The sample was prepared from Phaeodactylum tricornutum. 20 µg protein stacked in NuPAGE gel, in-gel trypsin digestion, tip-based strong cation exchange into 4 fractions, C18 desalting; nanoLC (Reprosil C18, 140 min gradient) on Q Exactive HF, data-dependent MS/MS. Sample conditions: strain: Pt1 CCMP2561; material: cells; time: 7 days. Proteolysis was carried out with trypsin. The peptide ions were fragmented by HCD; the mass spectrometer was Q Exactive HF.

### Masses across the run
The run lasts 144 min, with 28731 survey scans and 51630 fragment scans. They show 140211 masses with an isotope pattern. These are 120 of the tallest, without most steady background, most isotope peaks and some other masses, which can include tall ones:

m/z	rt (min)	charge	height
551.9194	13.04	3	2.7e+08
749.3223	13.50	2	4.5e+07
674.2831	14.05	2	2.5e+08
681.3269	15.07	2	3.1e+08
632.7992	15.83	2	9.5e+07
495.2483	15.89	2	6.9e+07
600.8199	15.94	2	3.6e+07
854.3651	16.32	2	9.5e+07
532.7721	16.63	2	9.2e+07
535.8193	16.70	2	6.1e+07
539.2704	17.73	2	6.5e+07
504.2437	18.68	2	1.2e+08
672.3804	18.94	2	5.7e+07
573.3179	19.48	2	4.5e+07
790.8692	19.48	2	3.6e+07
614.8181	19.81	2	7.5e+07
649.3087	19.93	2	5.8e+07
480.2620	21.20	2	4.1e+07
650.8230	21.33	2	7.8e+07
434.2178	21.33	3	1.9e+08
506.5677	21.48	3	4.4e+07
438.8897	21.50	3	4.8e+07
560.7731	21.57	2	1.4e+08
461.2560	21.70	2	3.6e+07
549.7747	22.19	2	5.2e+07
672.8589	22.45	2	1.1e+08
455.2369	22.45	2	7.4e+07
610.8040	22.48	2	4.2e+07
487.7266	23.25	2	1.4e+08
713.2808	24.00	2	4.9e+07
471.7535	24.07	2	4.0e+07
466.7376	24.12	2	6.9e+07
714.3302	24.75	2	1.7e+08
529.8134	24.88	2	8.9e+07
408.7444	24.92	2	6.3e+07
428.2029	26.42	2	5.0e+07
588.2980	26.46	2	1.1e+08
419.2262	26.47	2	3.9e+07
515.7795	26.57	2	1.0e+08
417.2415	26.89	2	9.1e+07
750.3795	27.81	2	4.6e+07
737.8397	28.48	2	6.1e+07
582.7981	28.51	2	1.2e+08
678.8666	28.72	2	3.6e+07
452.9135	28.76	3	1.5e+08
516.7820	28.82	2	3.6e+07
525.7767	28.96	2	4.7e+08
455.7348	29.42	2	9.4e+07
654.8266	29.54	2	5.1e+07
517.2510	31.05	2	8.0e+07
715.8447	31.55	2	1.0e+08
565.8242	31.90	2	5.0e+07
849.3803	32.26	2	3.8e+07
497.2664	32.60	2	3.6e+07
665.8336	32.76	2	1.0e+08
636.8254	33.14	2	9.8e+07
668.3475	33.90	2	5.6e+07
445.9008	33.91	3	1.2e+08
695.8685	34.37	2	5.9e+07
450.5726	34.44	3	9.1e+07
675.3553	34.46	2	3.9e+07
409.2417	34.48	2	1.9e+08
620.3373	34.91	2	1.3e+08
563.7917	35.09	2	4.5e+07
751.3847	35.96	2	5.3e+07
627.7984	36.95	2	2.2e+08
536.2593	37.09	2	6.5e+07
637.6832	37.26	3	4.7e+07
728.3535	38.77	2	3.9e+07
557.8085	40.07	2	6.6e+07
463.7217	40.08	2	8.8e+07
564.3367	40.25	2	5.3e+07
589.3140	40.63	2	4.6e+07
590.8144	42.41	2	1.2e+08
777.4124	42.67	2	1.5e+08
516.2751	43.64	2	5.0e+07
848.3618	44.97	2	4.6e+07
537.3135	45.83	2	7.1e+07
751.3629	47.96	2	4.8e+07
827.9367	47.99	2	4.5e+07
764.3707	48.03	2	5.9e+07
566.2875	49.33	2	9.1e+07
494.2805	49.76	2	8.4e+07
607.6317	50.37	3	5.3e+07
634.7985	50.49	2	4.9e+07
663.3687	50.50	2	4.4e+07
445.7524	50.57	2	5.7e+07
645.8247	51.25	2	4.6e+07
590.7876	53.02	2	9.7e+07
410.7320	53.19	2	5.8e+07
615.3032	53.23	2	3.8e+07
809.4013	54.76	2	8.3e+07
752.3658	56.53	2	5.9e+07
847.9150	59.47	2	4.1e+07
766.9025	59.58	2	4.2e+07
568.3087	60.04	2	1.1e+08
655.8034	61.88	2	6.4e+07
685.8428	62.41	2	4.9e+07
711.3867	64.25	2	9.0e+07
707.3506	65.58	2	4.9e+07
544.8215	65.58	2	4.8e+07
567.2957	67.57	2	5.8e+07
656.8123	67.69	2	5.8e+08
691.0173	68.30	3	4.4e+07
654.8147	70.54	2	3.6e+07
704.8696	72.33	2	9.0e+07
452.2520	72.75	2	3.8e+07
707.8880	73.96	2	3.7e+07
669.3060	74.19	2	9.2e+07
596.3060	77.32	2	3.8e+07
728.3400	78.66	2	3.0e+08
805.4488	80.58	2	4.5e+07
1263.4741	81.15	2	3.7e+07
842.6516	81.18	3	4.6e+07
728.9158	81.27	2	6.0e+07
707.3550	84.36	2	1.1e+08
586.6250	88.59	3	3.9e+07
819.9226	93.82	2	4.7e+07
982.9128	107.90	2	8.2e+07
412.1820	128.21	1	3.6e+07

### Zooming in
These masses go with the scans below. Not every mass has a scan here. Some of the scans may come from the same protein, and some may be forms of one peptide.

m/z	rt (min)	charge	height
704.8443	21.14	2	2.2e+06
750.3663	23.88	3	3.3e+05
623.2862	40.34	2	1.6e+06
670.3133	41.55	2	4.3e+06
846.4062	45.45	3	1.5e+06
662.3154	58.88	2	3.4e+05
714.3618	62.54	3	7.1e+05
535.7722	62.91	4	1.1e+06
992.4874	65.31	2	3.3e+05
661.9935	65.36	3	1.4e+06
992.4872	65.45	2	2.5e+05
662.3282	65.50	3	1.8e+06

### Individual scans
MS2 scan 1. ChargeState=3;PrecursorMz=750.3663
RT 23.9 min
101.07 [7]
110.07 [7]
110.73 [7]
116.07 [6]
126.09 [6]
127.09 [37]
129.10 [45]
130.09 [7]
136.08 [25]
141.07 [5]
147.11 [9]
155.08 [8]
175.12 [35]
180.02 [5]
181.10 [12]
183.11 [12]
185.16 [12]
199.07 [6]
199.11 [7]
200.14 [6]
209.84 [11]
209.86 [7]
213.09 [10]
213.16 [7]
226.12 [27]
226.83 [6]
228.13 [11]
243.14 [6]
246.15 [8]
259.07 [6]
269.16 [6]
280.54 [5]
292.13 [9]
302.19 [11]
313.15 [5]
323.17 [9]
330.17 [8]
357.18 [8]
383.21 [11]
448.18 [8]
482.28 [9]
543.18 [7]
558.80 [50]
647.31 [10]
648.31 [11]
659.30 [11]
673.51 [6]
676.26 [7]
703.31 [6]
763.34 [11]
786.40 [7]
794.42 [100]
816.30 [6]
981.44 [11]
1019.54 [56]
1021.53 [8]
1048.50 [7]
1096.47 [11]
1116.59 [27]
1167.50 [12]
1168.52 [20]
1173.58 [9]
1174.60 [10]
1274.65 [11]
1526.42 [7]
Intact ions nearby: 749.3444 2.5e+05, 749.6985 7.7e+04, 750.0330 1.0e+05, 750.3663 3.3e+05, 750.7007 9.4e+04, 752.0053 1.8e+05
Peak labels: no ion series assigned
Assignment: none found

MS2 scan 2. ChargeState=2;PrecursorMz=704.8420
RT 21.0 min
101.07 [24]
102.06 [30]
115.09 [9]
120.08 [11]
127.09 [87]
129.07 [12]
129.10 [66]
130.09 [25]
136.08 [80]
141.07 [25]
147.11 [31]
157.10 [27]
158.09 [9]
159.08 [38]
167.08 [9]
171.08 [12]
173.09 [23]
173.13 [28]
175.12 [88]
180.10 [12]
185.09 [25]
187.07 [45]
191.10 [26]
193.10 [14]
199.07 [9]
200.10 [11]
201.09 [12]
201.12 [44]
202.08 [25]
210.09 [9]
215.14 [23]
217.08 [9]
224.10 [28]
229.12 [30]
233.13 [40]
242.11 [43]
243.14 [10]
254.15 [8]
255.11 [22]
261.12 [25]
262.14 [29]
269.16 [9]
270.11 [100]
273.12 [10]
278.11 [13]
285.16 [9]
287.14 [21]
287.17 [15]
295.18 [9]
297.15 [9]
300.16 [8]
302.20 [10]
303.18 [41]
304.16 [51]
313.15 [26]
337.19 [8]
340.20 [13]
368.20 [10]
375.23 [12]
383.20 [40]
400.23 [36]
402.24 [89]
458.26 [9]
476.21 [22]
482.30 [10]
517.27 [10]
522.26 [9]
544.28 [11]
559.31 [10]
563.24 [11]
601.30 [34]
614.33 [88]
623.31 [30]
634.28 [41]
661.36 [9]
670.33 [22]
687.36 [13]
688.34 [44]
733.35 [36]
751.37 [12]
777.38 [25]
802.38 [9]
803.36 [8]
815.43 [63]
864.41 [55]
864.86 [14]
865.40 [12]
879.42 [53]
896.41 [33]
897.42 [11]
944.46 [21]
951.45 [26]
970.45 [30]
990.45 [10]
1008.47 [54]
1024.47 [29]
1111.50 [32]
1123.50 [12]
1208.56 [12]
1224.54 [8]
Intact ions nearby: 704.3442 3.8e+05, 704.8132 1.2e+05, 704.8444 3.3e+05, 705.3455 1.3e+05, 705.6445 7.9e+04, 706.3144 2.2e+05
Peak labels: imm E (102.06); imm Y (136.08); y1-NH3 (158.09); a2 (173.13); y1 (175.12); b2 (201.12); int. PSG-H2O (224.10); int. PSG (242.11); y2-NH3 (287.14); y2 (304.16); int. PSGA (313.15); y4 (476.21); y5 (563.24); y6 (634.28); y7 (733.35); y8 (896.41); y10 (1024.47); y11 (1111.50); y12 (1208.56)
Assignment: ISPSGAYVASGDER - 99%
Source protein: Guanine nucleotide-binding protein subunit beta-like protein (PTTT1_LOCUS50579, A0A8J9XCL5)

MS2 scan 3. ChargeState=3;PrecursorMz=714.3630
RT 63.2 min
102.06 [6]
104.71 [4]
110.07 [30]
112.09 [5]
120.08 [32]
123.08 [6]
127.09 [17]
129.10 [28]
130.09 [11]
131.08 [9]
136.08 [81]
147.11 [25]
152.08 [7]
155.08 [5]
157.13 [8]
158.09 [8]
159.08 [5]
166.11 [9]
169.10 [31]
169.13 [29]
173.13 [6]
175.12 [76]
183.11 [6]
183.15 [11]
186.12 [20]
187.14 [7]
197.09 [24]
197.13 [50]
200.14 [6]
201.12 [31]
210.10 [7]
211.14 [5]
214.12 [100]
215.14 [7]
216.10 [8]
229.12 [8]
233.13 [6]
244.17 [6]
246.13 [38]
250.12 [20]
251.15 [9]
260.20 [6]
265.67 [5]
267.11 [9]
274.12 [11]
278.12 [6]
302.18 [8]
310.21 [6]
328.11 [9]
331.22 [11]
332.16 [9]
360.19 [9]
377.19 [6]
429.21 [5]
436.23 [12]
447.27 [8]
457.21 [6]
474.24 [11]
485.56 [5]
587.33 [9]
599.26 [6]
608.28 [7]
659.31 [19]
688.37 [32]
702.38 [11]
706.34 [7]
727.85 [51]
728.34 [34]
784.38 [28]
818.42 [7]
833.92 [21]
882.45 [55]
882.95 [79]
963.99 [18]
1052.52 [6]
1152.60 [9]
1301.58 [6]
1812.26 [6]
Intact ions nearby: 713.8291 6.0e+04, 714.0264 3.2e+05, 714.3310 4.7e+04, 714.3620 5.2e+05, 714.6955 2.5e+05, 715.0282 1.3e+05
Peak labels: imm E (102.06); imm H (110.07); imm R-NH3 (112.09); imm Y (136.08); y1-NH3 (158.09); y2^2 (166.11); int. PV-CO (169.13); y1 (175.12); a2 (186.12); b2-NH3 (197.09); int. PV (197.13); b2 (214.12); int. NY-CO (250.12); int. IH (251.15); int. HE (267.11); int. NY (278.12); int. PVI (310.21); y2 (331.22); int. YPV (360.19); b3 (377.19); b4-NH3 (457.21); b4 (474.24); y10^2 (659.31); y5 (702.38); y11^2 (727.85); y12^2 (784.38); y13^2 (833.92); y14^2 (882.45); y14^2+i (882.95); y15^2 (963.99)
Assignment: VNYPVIHEEIEDEIERR as its M+1 isotope - 99%
Source protein: Uncharacterized protein (PHATRDRAFT_49053, B7G9C2)

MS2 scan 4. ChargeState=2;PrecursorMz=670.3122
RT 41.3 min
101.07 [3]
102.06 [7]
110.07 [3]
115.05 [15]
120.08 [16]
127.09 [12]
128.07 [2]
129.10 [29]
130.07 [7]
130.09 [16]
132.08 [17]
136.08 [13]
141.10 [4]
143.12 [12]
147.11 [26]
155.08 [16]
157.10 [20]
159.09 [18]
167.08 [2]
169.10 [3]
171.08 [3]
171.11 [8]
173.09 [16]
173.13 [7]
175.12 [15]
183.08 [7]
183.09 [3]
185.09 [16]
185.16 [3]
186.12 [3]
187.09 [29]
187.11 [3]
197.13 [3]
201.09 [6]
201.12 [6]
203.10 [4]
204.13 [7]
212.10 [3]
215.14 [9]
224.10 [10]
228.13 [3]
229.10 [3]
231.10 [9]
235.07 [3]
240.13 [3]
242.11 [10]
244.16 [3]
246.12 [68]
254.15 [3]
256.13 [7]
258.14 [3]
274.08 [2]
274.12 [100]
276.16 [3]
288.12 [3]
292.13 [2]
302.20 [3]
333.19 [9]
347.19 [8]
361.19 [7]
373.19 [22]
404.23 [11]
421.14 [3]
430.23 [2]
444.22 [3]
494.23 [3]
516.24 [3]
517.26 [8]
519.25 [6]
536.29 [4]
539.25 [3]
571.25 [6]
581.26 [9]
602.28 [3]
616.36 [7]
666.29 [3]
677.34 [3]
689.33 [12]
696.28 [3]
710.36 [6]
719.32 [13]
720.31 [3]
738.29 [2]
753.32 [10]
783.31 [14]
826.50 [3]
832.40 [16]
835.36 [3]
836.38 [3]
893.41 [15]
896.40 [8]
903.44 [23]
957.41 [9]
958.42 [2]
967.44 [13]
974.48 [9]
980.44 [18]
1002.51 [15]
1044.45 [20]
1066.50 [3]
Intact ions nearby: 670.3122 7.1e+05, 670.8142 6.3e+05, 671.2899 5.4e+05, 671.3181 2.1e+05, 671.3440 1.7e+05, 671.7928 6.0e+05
Peak labels: imm E (102.06); y1-H2O (129.10); y1-NH3 (130.09); y1 (147.11); imm W (159.09); a2 (246.12); y2-H2O (258.14); b2 (274.12); y2 (276.16); y3 (347.19); b3 (373.19); int. DSM(ox)A (421.14); y4-CH4SO (430.23); b4 (444.22); y4 (494.23); y5-CH4SO (517.26); y5 (581.26); y6 (696.28); y7-CH4SO (719.32); y7 (783.31); y8-CH4SO (832.40); y8 (896.40); y9-CH4SO (903.44); y9 (967.44); y10-CH4SO (1002.51); y10 (1066.50)
Assignment: SWVALSDSM(ox)AEK - 99%
Source protein: Uncharacterized protein (PHATRDRAFT_49053, B7G9C2)

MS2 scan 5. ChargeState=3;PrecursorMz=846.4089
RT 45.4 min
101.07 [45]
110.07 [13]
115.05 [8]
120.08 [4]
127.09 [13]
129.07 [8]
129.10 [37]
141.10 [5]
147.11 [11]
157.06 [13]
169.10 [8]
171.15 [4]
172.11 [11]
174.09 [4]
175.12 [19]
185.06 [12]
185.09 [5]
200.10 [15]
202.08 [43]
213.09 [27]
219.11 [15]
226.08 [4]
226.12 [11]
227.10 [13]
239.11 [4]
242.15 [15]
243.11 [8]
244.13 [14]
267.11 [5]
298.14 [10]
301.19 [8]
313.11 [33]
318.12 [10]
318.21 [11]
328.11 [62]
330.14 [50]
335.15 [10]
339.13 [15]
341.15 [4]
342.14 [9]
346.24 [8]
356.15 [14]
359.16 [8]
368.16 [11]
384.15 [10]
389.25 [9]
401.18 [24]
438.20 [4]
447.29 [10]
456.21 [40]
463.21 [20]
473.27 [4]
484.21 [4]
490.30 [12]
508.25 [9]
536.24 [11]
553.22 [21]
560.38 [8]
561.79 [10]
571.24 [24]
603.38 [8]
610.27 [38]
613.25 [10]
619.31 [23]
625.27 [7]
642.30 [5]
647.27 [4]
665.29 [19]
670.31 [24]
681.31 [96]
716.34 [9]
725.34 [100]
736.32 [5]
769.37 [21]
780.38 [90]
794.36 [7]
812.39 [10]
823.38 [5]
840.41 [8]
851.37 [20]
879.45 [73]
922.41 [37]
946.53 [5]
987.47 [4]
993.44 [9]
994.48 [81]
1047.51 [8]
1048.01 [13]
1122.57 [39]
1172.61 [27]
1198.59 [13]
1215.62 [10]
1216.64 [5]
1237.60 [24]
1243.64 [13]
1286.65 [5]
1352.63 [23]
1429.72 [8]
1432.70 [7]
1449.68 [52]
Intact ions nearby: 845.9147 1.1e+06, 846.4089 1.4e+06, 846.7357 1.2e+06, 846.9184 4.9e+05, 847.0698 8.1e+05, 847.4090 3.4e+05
Peak labels: no ion series assigned
Assignment: no peptide assigned

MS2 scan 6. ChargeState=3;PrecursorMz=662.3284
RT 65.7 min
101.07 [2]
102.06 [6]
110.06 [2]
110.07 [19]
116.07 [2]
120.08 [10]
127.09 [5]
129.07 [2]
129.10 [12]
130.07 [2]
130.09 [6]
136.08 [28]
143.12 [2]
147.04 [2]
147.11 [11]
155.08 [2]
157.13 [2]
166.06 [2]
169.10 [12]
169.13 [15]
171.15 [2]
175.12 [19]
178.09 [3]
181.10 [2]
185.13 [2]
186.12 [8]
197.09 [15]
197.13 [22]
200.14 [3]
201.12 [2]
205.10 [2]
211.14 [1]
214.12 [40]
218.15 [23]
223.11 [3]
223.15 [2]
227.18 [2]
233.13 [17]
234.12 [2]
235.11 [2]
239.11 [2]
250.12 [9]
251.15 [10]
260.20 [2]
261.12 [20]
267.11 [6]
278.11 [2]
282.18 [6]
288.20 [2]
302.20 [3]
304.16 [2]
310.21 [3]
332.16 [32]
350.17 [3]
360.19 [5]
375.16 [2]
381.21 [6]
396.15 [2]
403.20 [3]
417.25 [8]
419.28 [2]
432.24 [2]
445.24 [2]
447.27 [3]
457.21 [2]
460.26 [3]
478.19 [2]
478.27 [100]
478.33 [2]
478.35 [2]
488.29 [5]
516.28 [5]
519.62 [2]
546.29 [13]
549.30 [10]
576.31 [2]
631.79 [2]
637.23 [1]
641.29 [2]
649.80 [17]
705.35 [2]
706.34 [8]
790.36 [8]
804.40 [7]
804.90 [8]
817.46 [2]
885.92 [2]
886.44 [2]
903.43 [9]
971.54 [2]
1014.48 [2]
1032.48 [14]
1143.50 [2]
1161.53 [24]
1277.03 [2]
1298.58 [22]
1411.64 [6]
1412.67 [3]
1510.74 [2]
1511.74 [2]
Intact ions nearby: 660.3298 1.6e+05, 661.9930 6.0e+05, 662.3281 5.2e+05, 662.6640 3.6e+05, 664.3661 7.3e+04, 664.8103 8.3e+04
Peak labels: imm E (102.06); imm H (110.07); imm Y (136.08); y1 (175.12); a2 (186.12); b2-NH3 (197.09); b2 (214.12); y2 (304.16); int. PVI (310.21); int. YPV (360.19); int. NYP (375.16); int. HEE (396.15); y3 (417.25); int. PVIH (447.27); b4-NH3 (457.21); y4 (546.29); int. PVIHE (576.31); y10-NH3^2 (641.29); y10^2 (649.80); int. PVIHEE (705.35); y11^2 (706.34); y6 (790.36); y13^2 (804.40); y13^2+i (804.90); y14^2 (885.92); y7 (903.43); y8-H2O (1014.48); y8 (1032.48); y9-H2O (1143.50); y9 (1161.53); y10 (1298.58); y12 (1510.74); y12+i (1511.74)
Assignment: VNYPVIHEEIEDEIER as its M+1 isotope - 99%
Source protein: Uncharacterized protein (PHATRDRAFT_49053, B7G9C2)

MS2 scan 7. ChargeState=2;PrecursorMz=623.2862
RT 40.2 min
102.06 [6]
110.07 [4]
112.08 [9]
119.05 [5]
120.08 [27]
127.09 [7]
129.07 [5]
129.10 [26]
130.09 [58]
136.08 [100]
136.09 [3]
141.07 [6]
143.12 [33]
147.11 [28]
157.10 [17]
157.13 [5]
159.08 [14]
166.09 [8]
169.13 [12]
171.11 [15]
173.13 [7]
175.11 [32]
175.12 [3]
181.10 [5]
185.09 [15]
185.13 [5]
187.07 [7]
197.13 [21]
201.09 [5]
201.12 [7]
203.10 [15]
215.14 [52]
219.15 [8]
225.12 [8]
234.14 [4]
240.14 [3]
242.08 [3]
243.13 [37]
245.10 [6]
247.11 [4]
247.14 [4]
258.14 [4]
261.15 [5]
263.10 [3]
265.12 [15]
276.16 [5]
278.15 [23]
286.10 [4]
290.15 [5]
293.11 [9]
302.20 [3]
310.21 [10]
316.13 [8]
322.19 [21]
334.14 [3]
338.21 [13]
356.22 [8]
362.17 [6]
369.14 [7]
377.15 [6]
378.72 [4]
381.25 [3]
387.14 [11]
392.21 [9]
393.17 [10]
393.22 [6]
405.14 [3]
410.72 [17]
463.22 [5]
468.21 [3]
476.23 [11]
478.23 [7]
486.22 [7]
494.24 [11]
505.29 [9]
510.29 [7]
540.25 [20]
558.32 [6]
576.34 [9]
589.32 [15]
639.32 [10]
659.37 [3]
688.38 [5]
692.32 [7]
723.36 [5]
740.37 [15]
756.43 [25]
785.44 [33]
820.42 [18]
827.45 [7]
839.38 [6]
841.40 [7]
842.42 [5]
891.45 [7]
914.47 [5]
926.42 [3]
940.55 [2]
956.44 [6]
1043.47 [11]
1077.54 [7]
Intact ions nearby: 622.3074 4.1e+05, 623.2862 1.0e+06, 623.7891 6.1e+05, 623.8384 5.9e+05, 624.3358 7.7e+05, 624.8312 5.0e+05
Peak labels: imm F (120.08); y1-H2O (129.10); y1-NH3 (130.09); y1 (147.11); a2 (175.11); b2-H2O (185.09); b2 (203.10); y2 (278.15); y6-NH3^2 (362.17); int. TVFD (463.22); y4 (540.25); y5 (639.32); y6 (740.37); y7 (841.40); y8 (956.44); y9 (1043.47)
Assignment: TTSDTTVFDMK - 99%
Source protein: Uncharacterized protein (PHATRDRAFT_49053, B7G9C2)
Probably co-isolated: EILAPM(ox)ALGTSK [z=2] - y2 (234.14); b2 (243.13); b3 (356.22); y4 (392.21); y6 (576.34); y8 (820.42); y9 (891.45)

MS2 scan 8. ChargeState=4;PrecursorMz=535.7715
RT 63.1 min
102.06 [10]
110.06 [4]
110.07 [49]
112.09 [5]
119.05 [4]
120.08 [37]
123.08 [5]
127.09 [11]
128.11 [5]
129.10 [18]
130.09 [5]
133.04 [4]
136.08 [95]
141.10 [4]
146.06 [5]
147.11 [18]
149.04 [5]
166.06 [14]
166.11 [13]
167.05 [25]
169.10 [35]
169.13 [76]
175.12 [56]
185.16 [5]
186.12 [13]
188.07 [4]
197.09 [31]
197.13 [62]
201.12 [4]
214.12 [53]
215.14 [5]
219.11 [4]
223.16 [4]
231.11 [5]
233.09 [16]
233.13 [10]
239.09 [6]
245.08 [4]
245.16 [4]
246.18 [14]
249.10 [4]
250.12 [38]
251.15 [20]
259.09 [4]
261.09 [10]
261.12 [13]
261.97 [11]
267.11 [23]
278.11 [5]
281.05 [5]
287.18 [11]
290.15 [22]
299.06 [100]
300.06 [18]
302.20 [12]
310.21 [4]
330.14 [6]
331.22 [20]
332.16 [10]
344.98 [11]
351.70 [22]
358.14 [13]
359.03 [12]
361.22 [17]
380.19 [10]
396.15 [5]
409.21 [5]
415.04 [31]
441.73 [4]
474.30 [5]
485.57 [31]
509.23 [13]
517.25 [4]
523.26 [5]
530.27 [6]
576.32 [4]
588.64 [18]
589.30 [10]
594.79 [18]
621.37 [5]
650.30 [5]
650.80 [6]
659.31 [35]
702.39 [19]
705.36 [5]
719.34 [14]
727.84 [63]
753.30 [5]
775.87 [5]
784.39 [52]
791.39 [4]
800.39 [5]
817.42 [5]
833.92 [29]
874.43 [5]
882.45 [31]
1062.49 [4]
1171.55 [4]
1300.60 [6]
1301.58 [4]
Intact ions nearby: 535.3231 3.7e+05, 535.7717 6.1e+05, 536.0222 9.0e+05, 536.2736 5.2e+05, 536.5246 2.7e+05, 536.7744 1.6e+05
Peak labels: imm E (102.06); imm H (110.07); imm R-NH3 (112.09); imm Y (136.08); y2^2 (166.11); int. PV-CO (169.13); y1 (175.12); a2 (186.12); b2-NH3 (197.09); int. PV (197.13); b2 (214.12); int. IH-CO (223.16); int. YP-CO (233.13); int. ED (245.08); int. HE-H2O (249.10); int. NY-CO (250.12); int. IH (251.15); int. EE (259.09); int. YP (261.12); int. HE (267.11); int. NY (278.11); y4^2 (287.18); int. PVI (310.21); y2 (331.22); y5^2 (351.70); int. IHE (380.19); int. HEE (396.15); y6^2 (409.21); y14^4 (441.73); y11^3 (485.57); int. IHEE (509.23); y12^3 (523.26); y8^2 (530.27); int. PVIHE (576.32); y14^3 (588.64); b10-NH3^2 (589.30); y9^2 (594.79); y10-H2O^2 (650.30); y10-NH3^2 (650.80); y10^2 (659.31); y5 (702.39); int. PVIHEE (705.36); y11-NH3^2 (719.34); y11^2 (727.84); y12-NH3^2 (775.87); y12^2 (784.39); y6-NH3 (800.39); y6 (817.42); y13^2 (833.92); y14^2 (882.45); y9-NH3 (1171.55); y10-NH3 (1300.60)
Assignment: VNYPVIHEEIEDEIERR - 99%
Source protein: Uncharacterized protein (PHATRDRAFT_49053, B7G9C2)

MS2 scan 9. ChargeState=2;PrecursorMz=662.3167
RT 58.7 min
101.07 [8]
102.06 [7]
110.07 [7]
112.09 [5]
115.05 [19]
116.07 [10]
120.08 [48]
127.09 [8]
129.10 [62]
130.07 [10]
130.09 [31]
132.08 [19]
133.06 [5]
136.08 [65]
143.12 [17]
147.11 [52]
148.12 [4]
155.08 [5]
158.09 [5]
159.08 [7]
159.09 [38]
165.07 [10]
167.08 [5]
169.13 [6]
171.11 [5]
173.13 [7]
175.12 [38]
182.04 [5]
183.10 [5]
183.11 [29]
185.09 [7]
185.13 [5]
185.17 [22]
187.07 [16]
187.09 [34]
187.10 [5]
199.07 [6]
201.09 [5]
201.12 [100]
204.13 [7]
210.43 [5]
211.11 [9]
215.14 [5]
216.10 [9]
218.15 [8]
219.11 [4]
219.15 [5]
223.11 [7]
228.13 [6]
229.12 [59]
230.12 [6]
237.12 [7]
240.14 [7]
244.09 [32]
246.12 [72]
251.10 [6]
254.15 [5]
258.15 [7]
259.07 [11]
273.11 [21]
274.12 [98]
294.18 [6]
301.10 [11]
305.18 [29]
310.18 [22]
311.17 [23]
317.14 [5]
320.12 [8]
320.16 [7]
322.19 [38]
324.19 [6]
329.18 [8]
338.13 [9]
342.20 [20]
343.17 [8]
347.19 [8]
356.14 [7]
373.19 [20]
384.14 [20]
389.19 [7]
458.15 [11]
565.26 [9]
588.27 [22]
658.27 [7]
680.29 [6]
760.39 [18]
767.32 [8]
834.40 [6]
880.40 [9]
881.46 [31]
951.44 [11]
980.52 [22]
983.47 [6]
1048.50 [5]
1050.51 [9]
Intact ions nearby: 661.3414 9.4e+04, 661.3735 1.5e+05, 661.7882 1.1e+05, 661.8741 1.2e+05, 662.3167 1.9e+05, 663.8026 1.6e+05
Compared with scan 4, the neutral mass is about 15.99 Da lighter. The peaks in common include scan 4's b2, b3, y1 and y3. Shifted by that mass: that scan's y5 to 565.26, y6 to 680.29, y7 to 767.32, y8 to 880.40, y9 to 951.44.
Peak labels: imm E (102.06); y1-H2O (129.10); y1-NH3 (130.09); y1 (147.11); imm W (159.09); a2 (246.12); y2-H2O (258.15); b2 (274.12); y3-H2O (329.18); y3 (347.19); b3 (373.19); y5 (565.26); y6 (680.29); y7 (767.32); y8 (880.40); y9 (951.44); y10 (1050.51)
Assignment: SWVALSDSMAEK - 99%
Source protein: Uncharacterized protein (PHATRDRAFT_49053, B7G9C2)

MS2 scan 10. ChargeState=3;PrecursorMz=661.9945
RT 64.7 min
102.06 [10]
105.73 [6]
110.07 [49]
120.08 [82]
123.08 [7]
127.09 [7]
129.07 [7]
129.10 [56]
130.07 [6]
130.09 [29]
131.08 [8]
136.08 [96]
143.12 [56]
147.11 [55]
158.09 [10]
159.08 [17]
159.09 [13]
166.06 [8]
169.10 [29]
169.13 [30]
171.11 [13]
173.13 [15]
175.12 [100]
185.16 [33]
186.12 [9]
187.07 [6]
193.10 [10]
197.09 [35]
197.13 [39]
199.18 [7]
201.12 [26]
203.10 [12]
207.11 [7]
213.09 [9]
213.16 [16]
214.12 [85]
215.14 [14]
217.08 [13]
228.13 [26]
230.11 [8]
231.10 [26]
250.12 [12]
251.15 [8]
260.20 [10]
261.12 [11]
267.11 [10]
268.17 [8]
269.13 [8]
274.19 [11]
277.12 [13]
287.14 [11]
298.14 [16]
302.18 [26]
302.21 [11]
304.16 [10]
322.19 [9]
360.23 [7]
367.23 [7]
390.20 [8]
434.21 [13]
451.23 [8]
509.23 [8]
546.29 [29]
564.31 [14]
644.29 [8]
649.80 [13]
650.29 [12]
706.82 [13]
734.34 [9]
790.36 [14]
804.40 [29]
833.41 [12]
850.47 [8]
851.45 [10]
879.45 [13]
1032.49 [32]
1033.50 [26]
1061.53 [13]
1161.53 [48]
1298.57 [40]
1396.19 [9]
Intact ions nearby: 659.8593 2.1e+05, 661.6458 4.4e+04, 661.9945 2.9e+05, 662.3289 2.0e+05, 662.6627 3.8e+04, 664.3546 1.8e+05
Against scan 8, this peptide measures about 156.10 Da lighter. The peaks in common include scan 8's b2 and y1. Moved by the same mass, divided by the ion's charge: scan 8's y5 to 546.29 (y4 here), y11^2 to 649.80 (y10^2 here), y14^2 to 804.40 (y13^2 here).
Peak labels: imm E (102.06); imm H (110.07); imm Y (136.08); y1-NH3 (158.09); y1 (175.12); a2 (186.12); b2-NH3 (197.09); b2 (214.12); y2-NH3 (287.14); y2 (304.16); int. IHEE (509.23); y4 (546.29); y5-NH3 (644.29); y10^2 (649.80); y6 (790.36); y13^2 (804.40); y8 (1032.49); y9 (1161.53)
Assignment: VNYPVIHEEIEDEIER - 99%
Source protein: Uncharacterized protein (PHATRDRAFT_49053, B7G9C2)

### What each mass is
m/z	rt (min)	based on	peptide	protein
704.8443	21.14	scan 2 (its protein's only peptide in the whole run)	ISPSGAYVASGDER	Guanine nucleotide-binding protein subunit beta-like protein (A0A8J9XCL5) (rests on one peptide)
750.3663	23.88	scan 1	unlabelled	-
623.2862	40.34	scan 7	TTSDTTVFDMK	Uncharacterized protein (B7G9C2)
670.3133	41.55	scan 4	SWVALSDSM(ox)AEK	Uncharacterized protein (B7G9C2)
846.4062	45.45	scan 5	unlabelled	-
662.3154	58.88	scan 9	SWVALSDSMAEK	Uncharacterized protein (B7G9C2)
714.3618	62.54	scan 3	VNYPVIHEEIEDEIERR as its M+1 isotope	Uncharacterized protein (B7G9C2)
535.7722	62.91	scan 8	VNYPVIHEEIEDEIERR	Uncharacterized protein (B7G9C2)
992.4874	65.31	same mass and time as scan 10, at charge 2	VNYPVIHEEIEDEIER	Uncharacterized protein (B7G9C2)
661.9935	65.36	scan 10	VNYPVIHEEIEDEIER	Uncharacterized protein (B7G9C2)
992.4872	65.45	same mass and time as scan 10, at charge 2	VNYPVIHEEIEDEIER	Uncharacterized protein (B7G9C2)
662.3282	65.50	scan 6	VNYPVIHEEIEDEIER as its M+1 isotope	Uncharacterized protein (B7G9C2)

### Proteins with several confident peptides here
- Scans 3, 4, 6, 7, 8, 9 and 10: 4 peptides of Uncharacterized protein (PHATRDRAFT_49053, B7G9C2). These scans cover residues 80-91 and 174-201 of its 688 residues.